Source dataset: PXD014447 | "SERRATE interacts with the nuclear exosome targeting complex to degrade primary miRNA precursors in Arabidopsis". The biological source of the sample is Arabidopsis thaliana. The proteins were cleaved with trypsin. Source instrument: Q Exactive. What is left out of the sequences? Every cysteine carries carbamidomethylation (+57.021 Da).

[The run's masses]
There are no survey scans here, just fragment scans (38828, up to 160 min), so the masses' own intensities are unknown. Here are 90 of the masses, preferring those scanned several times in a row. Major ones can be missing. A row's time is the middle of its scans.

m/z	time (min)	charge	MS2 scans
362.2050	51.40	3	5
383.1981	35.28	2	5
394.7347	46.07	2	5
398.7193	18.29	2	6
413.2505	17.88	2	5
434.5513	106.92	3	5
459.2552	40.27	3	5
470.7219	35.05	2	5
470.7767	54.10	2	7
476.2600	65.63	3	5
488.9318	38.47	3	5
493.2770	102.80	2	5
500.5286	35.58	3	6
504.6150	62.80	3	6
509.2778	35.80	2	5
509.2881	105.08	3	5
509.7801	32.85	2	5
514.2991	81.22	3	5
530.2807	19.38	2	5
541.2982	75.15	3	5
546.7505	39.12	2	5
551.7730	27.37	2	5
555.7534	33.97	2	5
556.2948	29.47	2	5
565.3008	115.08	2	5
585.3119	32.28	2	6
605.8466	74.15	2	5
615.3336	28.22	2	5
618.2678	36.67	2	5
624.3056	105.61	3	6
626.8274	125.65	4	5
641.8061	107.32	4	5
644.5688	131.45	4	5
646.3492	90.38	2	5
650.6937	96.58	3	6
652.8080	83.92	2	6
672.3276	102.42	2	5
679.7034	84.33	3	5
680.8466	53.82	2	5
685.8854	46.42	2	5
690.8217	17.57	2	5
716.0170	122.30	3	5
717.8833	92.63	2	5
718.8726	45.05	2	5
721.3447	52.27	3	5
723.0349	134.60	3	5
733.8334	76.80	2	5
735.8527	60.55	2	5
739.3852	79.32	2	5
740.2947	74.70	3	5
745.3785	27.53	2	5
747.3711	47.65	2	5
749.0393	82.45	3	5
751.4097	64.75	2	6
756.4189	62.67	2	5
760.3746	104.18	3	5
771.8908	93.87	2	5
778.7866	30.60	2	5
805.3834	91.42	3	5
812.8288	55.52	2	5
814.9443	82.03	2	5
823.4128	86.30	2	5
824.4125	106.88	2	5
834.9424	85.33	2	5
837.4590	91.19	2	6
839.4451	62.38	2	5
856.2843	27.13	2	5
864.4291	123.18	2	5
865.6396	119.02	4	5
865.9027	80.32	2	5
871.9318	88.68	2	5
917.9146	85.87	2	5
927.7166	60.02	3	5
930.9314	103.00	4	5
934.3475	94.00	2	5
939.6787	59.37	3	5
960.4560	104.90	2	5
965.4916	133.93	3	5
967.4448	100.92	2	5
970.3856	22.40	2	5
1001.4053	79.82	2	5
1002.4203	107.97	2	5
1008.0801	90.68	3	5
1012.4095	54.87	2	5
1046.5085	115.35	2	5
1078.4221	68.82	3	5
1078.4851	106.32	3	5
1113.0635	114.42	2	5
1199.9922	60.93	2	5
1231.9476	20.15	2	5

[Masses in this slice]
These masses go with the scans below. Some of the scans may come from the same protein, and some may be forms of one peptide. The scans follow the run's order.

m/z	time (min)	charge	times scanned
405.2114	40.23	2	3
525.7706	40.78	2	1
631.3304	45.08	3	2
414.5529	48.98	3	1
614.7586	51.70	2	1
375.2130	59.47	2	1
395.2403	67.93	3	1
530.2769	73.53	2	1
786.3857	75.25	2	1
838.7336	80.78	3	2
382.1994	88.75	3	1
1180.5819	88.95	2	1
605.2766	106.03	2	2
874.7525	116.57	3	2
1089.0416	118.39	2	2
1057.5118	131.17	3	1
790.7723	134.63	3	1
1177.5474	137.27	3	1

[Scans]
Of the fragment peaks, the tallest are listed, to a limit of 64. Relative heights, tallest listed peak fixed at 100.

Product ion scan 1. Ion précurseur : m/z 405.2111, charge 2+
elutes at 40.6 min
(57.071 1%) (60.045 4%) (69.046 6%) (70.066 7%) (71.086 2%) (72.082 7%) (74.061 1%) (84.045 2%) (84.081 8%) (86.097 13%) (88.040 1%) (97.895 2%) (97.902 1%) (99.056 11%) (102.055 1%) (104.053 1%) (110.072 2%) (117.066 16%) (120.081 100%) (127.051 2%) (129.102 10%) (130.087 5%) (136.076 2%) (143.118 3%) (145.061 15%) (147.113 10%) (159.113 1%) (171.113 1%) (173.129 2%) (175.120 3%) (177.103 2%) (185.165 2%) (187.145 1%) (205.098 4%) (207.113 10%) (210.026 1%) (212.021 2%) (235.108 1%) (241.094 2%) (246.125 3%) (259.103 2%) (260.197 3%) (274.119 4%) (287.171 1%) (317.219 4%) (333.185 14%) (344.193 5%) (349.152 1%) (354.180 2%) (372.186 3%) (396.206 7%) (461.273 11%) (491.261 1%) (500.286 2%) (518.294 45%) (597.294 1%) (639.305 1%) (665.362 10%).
Top hit: GSFGGSGLK [99%]
From: hypothetical protein (At3g16040, A0A384KMR6)
Fragment annotation:
* 60.045 = imm. S
* 84.081 = imm. K-17
* 86.097 = imm. L/I
* 117.066 = a2
* 120.081 = imm. F
* 127.051 = b2-18
* 129.102 = y1-18
* 130.087 = y1-17
* 143.118 = GL-28 internal
* 145.061 = b2
* 147.113 = y1
* 171.113 = GL internal
* 177.103 = FG-28 internal
* 205.098 = FG internal
* 207.113 = SF-28 internal
* 235.108 = SF internal
* 259.103 = GGSG internal
* 260.197 = y2
* 274.119 = b3-18
* 317.219 = y3
* 333.185 = y7^2
* 349.152 = b4
* 396.206 = prec-18^2
* 461.273 = y5
* 500.286 = y6-18
* 518.294 = y6
* 665.362 = y7

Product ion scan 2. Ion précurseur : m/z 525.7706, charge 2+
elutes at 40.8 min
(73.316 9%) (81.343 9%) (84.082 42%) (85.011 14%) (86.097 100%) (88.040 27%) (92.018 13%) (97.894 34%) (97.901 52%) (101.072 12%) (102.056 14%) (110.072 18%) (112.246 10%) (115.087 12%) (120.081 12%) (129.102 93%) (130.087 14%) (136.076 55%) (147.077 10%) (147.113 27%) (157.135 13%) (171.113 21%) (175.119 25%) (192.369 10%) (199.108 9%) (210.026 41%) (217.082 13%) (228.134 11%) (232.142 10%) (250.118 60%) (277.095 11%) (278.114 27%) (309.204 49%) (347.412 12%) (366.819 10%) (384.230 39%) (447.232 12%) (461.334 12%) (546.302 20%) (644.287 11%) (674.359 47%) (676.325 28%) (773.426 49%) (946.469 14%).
Top hit: NYVQVQSGR [99%]
From: DNA topoisomerase 3-beta (At2g32000, F4ISQ7)
Fragment annotation:
* 101.072 = imm. Q
* 136.076 = imm. Y
* 175.119 = y1
* 232.142 = y2
* 250.118 = a2
* 278.114 = b2
* 447.232 = y4
* 546.302 = y5
* 674.359 = y6
* 773.426 = y7

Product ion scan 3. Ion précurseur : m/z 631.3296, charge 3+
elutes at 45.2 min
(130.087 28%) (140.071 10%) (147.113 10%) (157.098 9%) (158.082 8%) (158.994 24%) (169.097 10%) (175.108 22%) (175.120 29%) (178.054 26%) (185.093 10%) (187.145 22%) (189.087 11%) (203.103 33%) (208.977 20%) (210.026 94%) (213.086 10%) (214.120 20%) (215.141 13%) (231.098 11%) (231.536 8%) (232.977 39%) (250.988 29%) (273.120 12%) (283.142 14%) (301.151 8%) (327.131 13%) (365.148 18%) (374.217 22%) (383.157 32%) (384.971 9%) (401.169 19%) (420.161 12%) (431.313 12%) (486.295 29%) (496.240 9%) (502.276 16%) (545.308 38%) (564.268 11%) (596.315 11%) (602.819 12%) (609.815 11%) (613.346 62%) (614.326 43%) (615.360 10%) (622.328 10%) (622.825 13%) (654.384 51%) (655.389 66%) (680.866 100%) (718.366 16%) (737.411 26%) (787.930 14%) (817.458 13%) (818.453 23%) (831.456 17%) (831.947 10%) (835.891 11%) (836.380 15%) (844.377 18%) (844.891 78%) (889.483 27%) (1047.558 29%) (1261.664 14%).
Top hit: ETSTIVGDGSTQDAVKKR [99%]
From: Chaperonin 60 subunit beta 1, chloroplastic (CPN60B1, P21240)
Fragment annotation:
* 175.120 = y1
* 203.103 = a2
* 213.086 = b2-18
* 231.098 = b2
* 401.169 = b4-18
* 431.313 = y3
* 545.308 = y10^2
* 602.819 = y11^2
* 622.328 = y12-18^2
* 622.825 = y12-17^2
* 680.866 = y13^2
* 737.411 = y14^2
* 787.930 = y15^2
* 831.456 = y16^2
* 1261.664 = y12

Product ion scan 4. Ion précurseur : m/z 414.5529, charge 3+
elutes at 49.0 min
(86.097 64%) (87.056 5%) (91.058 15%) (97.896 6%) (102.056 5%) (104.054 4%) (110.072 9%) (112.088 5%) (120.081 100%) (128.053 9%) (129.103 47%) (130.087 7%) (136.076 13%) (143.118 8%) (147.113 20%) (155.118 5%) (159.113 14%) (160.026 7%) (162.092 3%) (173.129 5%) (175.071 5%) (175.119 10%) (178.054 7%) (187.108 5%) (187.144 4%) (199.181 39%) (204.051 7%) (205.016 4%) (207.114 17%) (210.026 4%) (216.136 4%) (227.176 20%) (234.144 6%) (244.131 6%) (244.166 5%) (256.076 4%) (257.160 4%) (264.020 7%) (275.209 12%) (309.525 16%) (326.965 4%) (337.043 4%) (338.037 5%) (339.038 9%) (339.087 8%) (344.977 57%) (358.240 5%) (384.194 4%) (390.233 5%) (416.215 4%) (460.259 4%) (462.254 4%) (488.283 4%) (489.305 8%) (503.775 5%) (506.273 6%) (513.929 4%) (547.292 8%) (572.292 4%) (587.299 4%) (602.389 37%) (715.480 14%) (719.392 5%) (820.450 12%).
Top hit: FSSVTEKDISK as its M+1 isotope [98%]
From: DNA topoisomerase 3-beta (At2g32000, F4ISQ7)
Fragment annotation:
* 86.097 = imm. L/I
* 102.056 = imm. E
* 120.081 = imm. F
* 129.103 = y1-18
* 130.087 = y1-17
* 147.113 = y1
* 207.114 = a2
* 216.136 = y2-18
* 234.144 = y2
* 460.259 = y8^2
* 462.254 = y4
* 503.775 = y9^2
* 547.292 = y10^2
* 719.392 = y6
* 820.450 = y7

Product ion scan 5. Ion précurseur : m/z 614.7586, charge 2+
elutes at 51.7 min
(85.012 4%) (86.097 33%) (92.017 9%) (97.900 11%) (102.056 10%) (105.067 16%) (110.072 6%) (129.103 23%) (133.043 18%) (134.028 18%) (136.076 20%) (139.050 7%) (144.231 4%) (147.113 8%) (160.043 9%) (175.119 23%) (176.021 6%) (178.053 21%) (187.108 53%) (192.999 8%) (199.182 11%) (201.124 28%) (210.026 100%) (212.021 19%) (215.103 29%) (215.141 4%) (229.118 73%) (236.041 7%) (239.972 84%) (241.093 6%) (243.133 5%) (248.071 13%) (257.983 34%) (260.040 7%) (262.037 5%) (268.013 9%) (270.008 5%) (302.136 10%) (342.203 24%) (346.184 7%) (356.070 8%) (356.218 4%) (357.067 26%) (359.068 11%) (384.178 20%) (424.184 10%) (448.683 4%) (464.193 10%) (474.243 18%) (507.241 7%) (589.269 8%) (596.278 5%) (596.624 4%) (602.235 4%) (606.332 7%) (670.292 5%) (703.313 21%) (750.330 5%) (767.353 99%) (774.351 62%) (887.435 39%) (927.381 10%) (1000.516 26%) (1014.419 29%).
Top hit: DVSCPYCTAR [99%]
From: Coatomer subunit alpha-1 (At1g62020, Q94A40)
Fragment annotation:
* 133.043 = imm. C(cam)
* 136.076 = imm. Y
* 175.119 = y1
* 187.108 = a2
* 215.103 = b2
* 302.136 = b3
* 384.178 = y6^2
* 464.193 = y7^2
* 507.241 = y4
* 670.292 = y5
* 750.330 = y6-17
* 767.353 = y6
* 927.381 = y7
* 1014.419 = y8
Probable co-eluting peptide: VEIIANDQGNR/2 at m/z 614.82, with b2 229.118, b3 342.203, y3 346.184, y4 474.243, y5 589.269, y6 703.313, y7 774.351, y8 887.435, y9 1000.516

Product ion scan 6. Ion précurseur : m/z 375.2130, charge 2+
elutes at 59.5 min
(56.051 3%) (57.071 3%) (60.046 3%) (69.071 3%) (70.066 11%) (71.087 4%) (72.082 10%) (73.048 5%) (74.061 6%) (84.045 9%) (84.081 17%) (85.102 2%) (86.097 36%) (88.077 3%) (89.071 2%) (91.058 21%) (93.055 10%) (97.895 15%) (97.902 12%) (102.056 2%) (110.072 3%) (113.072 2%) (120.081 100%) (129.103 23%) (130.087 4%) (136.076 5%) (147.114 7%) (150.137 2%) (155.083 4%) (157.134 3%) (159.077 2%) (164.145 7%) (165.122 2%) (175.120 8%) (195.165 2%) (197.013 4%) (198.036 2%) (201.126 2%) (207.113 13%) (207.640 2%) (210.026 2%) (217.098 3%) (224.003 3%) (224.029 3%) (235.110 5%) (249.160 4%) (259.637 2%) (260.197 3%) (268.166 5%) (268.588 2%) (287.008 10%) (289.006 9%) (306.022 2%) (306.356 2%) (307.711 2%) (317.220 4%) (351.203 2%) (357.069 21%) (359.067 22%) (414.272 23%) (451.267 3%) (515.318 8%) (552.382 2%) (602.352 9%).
Top hit: FSTPGLK [99%]
From: Serine--tRNA ligase, cytoplasmic (At5g27470, Q39230)
Fragment annotation:
* 60.046 = imm. S
* 70.066 = imm. P
* 74.061 = imm. T
* 84.081 = imm. K-17
* 86.097 = imm. L/I
* 120.081 = imm. F
* 129.103 = y1-18
* 130.087 = y1-17
* 147.114 = y1
* 155.083 = PG internal
* 207.113 = a2
* 207.640 = y4^2
* 217.098 = b2-18
* 235.110 = b2
* 249.160 = y5-18^2
* 260.197 = y2
* 268.166 = PGL internal
* 317.220 = y3
* 414.272 = y4
* 515.318 = y5
* 602.352 = y6

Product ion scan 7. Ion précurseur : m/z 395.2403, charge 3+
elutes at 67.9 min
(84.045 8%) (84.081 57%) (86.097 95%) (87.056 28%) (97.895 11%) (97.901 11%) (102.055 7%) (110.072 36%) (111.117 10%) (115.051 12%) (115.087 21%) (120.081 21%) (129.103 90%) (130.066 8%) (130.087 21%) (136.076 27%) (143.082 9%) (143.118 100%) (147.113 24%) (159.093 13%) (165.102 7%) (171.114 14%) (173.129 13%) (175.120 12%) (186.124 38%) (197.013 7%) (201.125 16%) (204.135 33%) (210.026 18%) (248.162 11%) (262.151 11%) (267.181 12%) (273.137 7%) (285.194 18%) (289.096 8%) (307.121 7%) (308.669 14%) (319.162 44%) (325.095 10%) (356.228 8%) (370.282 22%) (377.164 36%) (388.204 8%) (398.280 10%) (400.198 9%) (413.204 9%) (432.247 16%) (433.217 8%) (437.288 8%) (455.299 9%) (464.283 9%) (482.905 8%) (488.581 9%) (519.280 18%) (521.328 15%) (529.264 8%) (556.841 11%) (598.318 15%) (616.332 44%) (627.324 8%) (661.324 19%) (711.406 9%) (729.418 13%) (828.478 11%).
Top hit: AVGKVLPSLN[+0.9840]GK [99%]
From: Glyceraldehyde-3-phosphate dehydrogenase GAPC2, cytosolic (GAPC2, Q9FX54)
Fragment annotation:
* 84.081 = imm. K-17
* 86.097 = imm. L/I
* 129.103 = y1-18
* 130.087 = y1-17
* 143.118 = a2
* 147.113 = y1
* 171.114 = b2
* 173.129 = SL-28 internal
* 186.124 = y2-18
* 201.125 = SL internal
* 204.135 = y2
* 285.194 = VGK internal
* 308.669 = y6^2
* 319.162 = y3
* 356.228 = b4
* 398.280 = GKVL internal
* 413.204 = PSLN[+0.9840] internal
* 432.247 = y4
* 437.288 = b5-18
* 455.299 = b5
* 519.280 = y5
* 556.841 = y11^2
* 598.318 = y6-18
* 616.332 = y6
* 711.406 = y7-18
* 729.418 = y7
* 828.478 = y8

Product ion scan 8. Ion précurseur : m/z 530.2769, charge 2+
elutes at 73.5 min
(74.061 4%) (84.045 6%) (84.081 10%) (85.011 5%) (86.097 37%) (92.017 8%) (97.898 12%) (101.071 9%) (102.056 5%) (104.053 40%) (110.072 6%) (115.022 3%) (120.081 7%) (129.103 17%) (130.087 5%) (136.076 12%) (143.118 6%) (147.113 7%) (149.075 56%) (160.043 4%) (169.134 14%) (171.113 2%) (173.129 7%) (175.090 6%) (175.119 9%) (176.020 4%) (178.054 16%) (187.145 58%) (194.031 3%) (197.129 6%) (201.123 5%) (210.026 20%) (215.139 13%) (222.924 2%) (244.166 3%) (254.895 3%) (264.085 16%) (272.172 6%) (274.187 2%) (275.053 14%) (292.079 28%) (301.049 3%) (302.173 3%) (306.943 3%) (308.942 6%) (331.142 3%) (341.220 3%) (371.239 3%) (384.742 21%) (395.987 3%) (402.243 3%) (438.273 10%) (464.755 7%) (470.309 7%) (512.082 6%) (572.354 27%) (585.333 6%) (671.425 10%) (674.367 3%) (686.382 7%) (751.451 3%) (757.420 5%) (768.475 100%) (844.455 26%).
Top hit: MCPVGLQVR [99%]
From: Thaumatin-like protein (At1g18250, P50699)
Fragment annotation:
* 84.045 = imm. Q-17
* 86.097 = imm. L/I
* 101.071 = imm. Q
* 104.053 = imm. M
* 175.119 = y1
* 264.085 = a2
* 274.187 = y2
* 292.079 = b2
* 341.220 = LQV internal
* 384.742 = y7^2
* 402.243 = y3
* 464.755 = y8^2
* 572.354 = y5
* 671.425 = y6
* 751.451 = y7-17
* 768.475 = y7
Probable co-eluting peptide: TLSATDVVPR/2 at m/z 529.80, with b2 215.139, y2 272.172, b3 302.173, y3 371.239, y4 470.309, y5 585.333, y6 686.382, y7 757.420, y8 844.455

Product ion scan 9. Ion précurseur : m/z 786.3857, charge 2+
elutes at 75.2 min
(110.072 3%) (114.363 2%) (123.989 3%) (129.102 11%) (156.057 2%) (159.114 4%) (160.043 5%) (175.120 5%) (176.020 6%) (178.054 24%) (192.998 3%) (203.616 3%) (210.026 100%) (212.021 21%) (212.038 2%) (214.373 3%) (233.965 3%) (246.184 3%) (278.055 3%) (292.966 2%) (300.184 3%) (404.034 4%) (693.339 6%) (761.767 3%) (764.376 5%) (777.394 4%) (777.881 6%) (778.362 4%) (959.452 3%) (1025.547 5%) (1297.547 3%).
Top hit: no reliable match

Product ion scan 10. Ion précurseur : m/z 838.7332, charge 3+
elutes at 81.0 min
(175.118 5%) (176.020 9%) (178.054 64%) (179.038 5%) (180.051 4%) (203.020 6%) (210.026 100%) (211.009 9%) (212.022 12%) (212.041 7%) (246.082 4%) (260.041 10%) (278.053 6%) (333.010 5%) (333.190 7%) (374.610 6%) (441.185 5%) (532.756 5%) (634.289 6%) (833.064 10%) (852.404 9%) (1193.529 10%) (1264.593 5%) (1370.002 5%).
Top hit: APRPWEDPSTLASSQKEDADSAR [90%]
From: hypothetical protein (At3g52220, A0A384L4L6)
Fragment annotation:
* 175.118 = y1
* 333.190 = y3
* 634.289 = y6
* 833.064 = prec-17^3
* 852.404 = b7
* 1193.529 = y11
* 1264.593 = y12

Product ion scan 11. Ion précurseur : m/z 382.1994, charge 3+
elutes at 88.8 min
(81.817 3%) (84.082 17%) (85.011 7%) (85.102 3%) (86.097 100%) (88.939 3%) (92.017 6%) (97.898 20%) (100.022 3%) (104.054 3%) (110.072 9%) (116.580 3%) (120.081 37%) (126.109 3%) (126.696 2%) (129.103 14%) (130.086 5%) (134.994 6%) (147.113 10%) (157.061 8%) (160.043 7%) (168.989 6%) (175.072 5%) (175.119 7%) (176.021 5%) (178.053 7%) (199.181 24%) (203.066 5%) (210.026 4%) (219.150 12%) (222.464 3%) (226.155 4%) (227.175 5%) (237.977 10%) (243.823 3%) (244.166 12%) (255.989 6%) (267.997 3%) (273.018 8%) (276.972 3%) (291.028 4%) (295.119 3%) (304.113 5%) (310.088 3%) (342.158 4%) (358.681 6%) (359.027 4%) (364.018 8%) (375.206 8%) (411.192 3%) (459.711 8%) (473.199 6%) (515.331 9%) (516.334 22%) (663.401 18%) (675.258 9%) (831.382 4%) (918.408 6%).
Top hit: LLSDGFHMPK [99%]
From: DNA topoisomerase 3-beta (At2g32000, F4ISQ7)
Fragment annotation:
* 84.082 = imm. K-17
* 86.097 = imm. L/I
* 104.054 = imm. M
* 110.072 = imm. H
* 120.081 = imm. F
* 129.103 = y1-18
* 130.086 = y1-17
* 147.113 = y1
* 175.072 = SD-28 internal
* 199.181 = a2
* 203.066 = SD internal
* 226.155 = y2-18
* 227.175 = b2
* 244.166 = y2
* 342.158 = GFH internal
* 358.681 = y6^2
* 375.206 = y3
* 459.711 = y8^2
* 473.199 = GFHM internal
* 831.382 = y7
* 918.408 = y8

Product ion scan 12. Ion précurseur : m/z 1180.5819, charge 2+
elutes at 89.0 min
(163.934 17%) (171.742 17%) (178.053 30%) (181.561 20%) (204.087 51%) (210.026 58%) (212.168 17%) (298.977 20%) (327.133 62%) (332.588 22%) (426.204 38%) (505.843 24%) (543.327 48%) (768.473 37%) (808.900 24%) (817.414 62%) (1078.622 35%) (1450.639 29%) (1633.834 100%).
Top hit: YYVVSDPNDDNPVNPKPGTLR [90%]
From: Probable pectate lyase 20 (At5g48900, Q93WF1)
Fragment annotation:
* 327.133 = b2
* 426.204 = b3
* 543.327 = y5
* 768.473 = y7
* 808.900 = y15-17^2
* 817.414 = y15^2
* 1078.622 = y10
* 1633.834 = y15

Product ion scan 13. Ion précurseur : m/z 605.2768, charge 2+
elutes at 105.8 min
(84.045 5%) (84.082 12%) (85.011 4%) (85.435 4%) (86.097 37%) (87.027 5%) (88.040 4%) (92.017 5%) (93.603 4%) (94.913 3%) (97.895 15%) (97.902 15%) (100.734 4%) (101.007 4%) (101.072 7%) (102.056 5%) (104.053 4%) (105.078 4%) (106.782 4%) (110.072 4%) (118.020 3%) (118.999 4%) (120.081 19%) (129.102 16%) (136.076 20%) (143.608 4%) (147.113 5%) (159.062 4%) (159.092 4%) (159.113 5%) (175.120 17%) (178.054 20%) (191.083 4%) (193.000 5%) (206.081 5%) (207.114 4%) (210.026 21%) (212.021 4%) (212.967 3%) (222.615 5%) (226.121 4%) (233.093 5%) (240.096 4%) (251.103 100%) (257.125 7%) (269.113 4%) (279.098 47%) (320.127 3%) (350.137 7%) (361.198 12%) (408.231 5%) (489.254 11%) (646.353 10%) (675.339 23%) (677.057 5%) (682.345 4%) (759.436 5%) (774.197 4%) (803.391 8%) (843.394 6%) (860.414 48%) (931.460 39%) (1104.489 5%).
Top hit: DYAGQWQWR [99%]
From: Probable pectate lyase 20 (At5g48900, Q93WF1)
Fragment annotation:
* 84.045 = imm. Q-17
* 88.040 = a1
* 101.072 = imm. Q
* 136.076 = imm. Y
* 159.092 = imm. W
* 175.120 = y1
* 251.103 = a2
* 257.125 = AGQ internal
* 279.098 = b2
* 350.137 = b3
* 361.198 = y2
* 489.254 = y3
* 675.339 = y4
* 803.391 = y5
* 843.394 = y6-17
* 860.414 = y6
* 931.460 = y7

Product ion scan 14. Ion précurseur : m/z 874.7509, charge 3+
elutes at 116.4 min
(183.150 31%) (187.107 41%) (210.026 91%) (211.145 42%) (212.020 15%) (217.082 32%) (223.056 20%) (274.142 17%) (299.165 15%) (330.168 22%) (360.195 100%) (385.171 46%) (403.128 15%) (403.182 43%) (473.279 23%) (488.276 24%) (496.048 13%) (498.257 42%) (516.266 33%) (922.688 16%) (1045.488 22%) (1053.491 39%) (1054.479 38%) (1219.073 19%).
Top hit: SEINAGFFYSNAEQREAMVTAER as its M+2 isotope [60%]
From: T-complex protein 1 subunit zeta 1 (CCT6A, Q9M888) (or a close relative), if the peptide is right
Fragment annotation:
* 217.082 = b2
* 330.168 = b3
* 1053.491 = y18^2

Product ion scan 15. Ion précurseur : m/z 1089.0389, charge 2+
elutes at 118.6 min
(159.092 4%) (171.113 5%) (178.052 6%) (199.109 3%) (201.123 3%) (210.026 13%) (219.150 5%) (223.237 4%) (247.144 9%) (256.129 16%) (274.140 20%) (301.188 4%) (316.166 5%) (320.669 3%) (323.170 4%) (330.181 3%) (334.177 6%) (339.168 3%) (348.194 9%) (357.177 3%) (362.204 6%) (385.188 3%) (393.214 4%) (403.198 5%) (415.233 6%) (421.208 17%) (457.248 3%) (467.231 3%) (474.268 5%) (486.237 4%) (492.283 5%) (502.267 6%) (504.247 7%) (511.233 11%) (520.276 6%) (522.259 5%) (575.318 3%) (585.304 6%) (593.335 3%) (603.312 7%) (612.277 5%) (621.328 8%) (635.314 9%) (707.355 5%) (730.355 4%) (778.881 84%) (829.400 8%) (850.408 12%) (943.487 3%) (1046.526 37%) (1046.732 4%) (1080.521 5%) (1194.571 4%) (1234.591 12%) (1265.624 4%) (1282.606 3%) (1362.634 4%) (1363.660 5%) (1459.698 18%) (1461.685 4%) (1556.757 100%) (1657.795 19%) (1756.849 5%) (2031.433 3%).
Top hit: SSVFVTPPQGMPVSQSWSQK [99%]
From: Coatomer subunit alpha-1 (At1g62020, Q94A40)
Fragment annotation:
* 159.092 = imm. W
* 171.113 = TP-28 internal
* 199.109 = TP internal
* 201.123 = VT internal
* 219.150 = VF-28 internal
* 247.144 = VF internal
* 256.129 = b3-18
* 274.140 = b3
* 316.166 = SVF-18 internal
* 323.170 = PPQ internal
* 330.181 = FVT-18 internal
* 334.177 = SVF internal
* 348.194 = FVT internal
* 362.204 = y3
* 385.188 = GMPV internal
* 393.214 = a4
* 403.198 = b4-18
* 421.208 = b4
* 492.283 = a5
* 502.267 = b5-18
* 511.233 = PPQGM internal
* 520.276 = b5
* 603.312 = b6-18
* 621.328 = b6
* 635.314 = y5
* 730.355 = y13^2
* 778.881 = y14^2
* 829.400 = y15^2
* 850.408 = y7
* 943.487 = b9
* 1046.526 = y9
* 1080.521 = prec-17^2
* 1234.591 = y11
* 1362.634 = y12
* 1459.698 = y13
* 1556.757 = y14
* 1657.795 = y15
* 1756.849 = y16

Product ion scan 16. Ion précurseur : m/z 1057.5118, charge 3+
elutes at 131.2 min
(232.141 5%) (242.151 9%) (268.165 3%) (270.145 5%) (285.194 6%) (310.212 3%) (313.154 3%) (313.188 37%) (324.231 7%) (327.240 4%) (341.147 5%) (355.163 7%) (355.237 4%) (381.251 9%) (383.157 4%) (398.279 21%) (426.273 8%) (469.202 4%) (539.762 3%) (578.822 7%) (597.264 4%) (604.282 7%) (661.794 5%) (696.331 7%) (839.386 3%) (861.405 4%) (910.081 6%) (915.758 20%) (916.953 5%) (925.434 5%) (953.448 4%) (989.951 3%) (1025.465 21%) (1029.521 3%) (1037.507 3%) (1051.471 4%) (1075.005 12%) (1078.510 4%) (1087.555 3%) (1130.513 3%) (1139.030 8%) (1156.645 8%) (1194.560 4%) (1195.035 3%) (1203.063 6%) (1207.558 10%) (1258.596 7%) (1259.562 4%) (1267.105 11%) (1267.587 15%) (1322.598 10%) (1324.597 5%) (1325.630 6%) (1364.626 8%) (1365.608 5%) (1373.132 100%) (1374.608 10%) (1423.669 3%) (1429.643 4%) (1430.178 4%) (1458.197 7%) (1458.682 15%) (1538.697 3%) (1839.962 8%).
Top hit: AALGLPDQQQVAEEGIIDDEPMREGFEGR [99%]
From: Pre-mRNA-splicing factor (At3g49601, B3H6J5)
Fragment annotation:
* 232.141 = y2
* 242.151 = ALG internal
* 268.165 = GLP internal
* 285.194 = a4
* 313.188 = b4
* 341.147 = PDQ internal
* 355.237 = ALGL internal
* 381.251 = LGLP internal
* 398.279 = a5
* 426.273 = b5
* 469.202 = PDQQ internal
* 539.762 = y9^2
* 597.264 = PDQQQ internal
* 604.282 = y10^2
* 661.794 = y11^2
* 696.331 = PDQQQV internal
* 925.434 = y16^2
* 989.951 = y17^2
* 1025.465 = y18^2
* 1075.005 = y19^2
* 1078.510 = y9
* 1130.513 = y20-17^2
* 1139.030 = y20^2
* 1194.560 = y21-17^2
* 1203.063 = y21^2
* 1207.558 = y10
* 1258.596 = y22-17^2
* 1267.105 = y22^2
* 1322.598 = y11
* 1324.597 = y23^2
* 1364.626 = y24-17^2
* 1373.132 = y24^2
* 1458.197 = y26^2

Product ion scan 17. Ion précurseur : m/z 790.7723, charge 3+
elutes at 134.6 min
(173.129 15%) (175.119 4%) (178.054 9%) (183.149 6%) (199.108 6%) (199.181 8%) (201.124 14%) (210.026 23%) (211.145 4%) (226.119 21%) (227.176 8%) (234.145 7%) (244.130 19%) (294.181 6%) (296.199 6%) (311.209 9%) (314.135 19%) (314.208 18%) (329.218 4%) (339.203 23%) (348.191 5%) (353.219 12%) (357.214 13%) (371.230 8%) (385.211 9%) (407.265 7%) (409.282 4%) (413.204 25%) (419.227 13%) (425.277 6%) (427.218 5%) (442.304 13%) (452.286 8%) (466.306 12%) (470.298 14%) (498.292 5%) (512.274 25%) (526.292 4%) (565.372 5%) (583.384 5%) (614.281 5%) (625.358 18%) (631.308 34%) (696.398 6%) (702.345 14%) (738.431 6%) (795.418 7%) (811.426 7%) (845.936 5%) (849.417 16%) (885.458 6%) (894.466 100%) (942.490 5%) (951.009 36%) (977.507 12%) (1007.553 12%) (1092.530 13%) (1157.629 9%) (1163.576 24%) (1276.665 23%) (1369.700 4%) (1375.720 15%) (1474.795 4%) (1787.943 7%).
Top hit: GVSLLLPTDVVIADKFAPDANSK [99%]
From: Phosphoglycerate kinase 2, chloroplastic (At1g56190, P50318) (or a close relative)
Fragment annotation:
* 173.129 = SL-28 internal
* 183.149 = LP-28 internal
* 199.108 = PT internal
* 199.181 = LL-28 internal
* 201.124 = SL internal
* 211.145 = LP internal
* 226.119 = b3-18
* 227.176 = LL internal
* 234.145 = y2
* 244.130 = b3
* 296.199 = SLL-18 internal
* 314.135 = PTD internal
* 314.208 = SLL internal
* 329.218 = a4
* 339.203 = b4-18
* 348.191 = y3
* 357.214 = b4
* 413.204 = PTDV internal
* 419.227 = y4
* 425.277 = LLPT internal
* 427.218 = LPTD internal
* 442.304 = a5
* 452.286 = b5-18
* 470.298 = b5
* 512.274 = PTDVV internal
* 565.372 = b6-18
* 583.384 = b6
* 614.281 = y6-17
* 625.358 = PTDVVI internal
* 631.308 = y6
* 702.345 = y7
* 795.418 = y15^2
* 845.936 = y16^2
* 849.417 = y8
* 885.458 = y17-18^2
* 894.466 = y17^2
* 942.490 = y18-17^2
* 951.009 = y18^2
* 977.507 = y9
* 1007.553 = y19^2
* 1092.530 = y10
* 1163.576 = y11
* 1276.665 = y12
* 1375.720 = y13
* 1474.795 = y14
* 1787.943 = y17

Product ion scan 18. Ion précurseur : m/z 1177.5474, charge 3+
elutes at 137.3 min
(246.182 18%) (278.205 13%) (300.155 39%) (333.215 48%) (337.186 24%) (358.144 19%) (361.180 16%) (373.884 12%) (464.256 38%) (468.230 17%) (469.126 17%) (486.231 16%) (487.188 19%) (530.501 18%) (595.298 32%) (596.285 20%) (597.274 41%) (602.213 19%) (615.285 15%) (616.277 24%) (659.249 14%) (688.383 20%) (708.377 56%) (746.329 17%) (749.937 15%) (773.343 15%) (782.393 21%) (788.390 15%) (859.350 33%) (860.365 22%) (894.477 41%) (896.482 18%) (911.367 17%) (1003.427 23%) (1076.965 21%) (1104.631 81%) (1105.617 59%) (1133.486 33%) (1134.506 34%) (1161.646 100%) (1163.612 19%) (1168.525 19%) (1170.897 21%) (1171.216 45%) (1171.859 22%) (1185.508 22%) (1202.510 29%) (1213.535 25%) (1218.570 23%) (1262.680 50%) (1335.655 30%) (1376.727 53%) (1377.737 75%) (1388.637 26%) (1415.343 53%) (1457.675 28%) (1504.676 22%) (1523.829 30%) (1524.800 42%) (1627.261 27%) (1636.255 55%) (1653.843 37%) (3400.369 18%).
Top hit: [+42.0106]-MSKPMEEDTNGKTEEEEFNTGPLSVLMMSVK [85%]
From: snRNP core protein D2 (C24_LOCUS16545, A0A5S9XN75)
Fragment annotation:
* 246.182 = y2
* 333.215 = y3
* 358.144 = PME internal
* 464.256 = y4
* 468.230 = b4-18
* 486.231 = b4
* 487.188 = b8-17^2
* 595.298 = y5
* 602.213 = PMEED internal
* 708.377 = y6
* 746.329 = b6
* 894.477 = y8
* 1104.631 = y10
* 1161.646 = y11
* 1171.859 = prec-17^3
* 1185.508 = b20^2
* 1262.680 = y12
* 1376.727 = y13
* 1377.737 = y13 iso1
* 1457.675 = y26^2
* 1627.261 = y29-17^2

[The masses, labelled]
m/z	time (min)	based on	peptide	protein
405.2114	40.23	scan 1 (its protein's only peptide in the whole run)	GSFGGSGLK	hypothetical protein (A0A384KMR6) (rests on one peptide)
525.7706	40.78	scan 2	NYVQVQSGR	At2g32000
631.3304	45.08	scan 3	ETSTIVGDGSTQDAVKKR	CPN60B1
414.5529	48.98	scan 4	FSSVTEKDISK as its M+1 isotope	At2g32000
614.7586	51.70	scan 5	DVSCPYCTAR	At1g62020
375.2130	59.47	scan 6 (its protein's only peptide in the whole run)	FSTPGLK	At5g27470 (rests on one peptide)
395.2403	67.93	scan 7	AVGKVLPSLN[+0.9840]GK	GAPC2
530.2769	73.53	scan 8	MCPVGLQVR	At1g18250
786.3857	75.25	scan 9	not assigned	-
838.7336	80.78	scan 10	APRPWEDPSTLASSQKEDADSAR	hypothetical protein (A0A384L4L6)
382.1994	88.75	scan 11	LLSDGFHMPK	At2g32000
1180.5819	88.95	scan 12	YYVVSDPNDDNPVNPKPGTLR	At5g48900
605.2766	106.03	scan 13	DYAGQWQWR	At5g48900
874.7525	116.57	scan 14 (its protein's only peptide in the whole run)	SEINAGFFYSNAEQREAMVTAER as its M+2 isotope (uncertain)	CCT6A (or a close relative), if the peptide is right (rests on one peptide)
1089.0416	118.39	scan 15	SSVFVTPPQGMPVSQSWSQK	At1g62020
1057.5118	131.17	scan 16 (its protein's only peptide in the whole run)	AALGLPDQQQVAEEGIIDDEPMREGFEGR	Pre-mRNA-splicing factor (B3H6J5) (rests on one peptide)
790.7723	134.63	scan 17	GVSLLLPTDVVIADKFAPDANSK	At1g56190 (or a close relative)
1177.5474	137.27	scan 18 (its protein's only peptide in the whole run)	[+42.0106]-MSKPMEEDTNGKTEEEEFNTGPLSVLMMSVK	snRNP core protein D2 (A0A5S9XN75) (rests on one peptide)

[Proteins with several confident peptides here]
- Scans 2, 4 and 11: 3 peptides of DNA topoisomerase 3-beta (At2g32000, F4ISQ7). These scans cover residues 148-158, 365-374 and 519-527 of its 865 residues.
- Scans 5 and 15: 2 peptides of Coatomer subunit alpha-1 (At1g62020, Q94A40). These scans cover residues 898-917 and 1174-1183 of its 1216 residues.
- Scans 12 and 13: 2 peptides of Probable pectate lyase 20 (At5g48900, Q93WF1). These scans cover residues 107-127 and 349-357 of its 417 residues.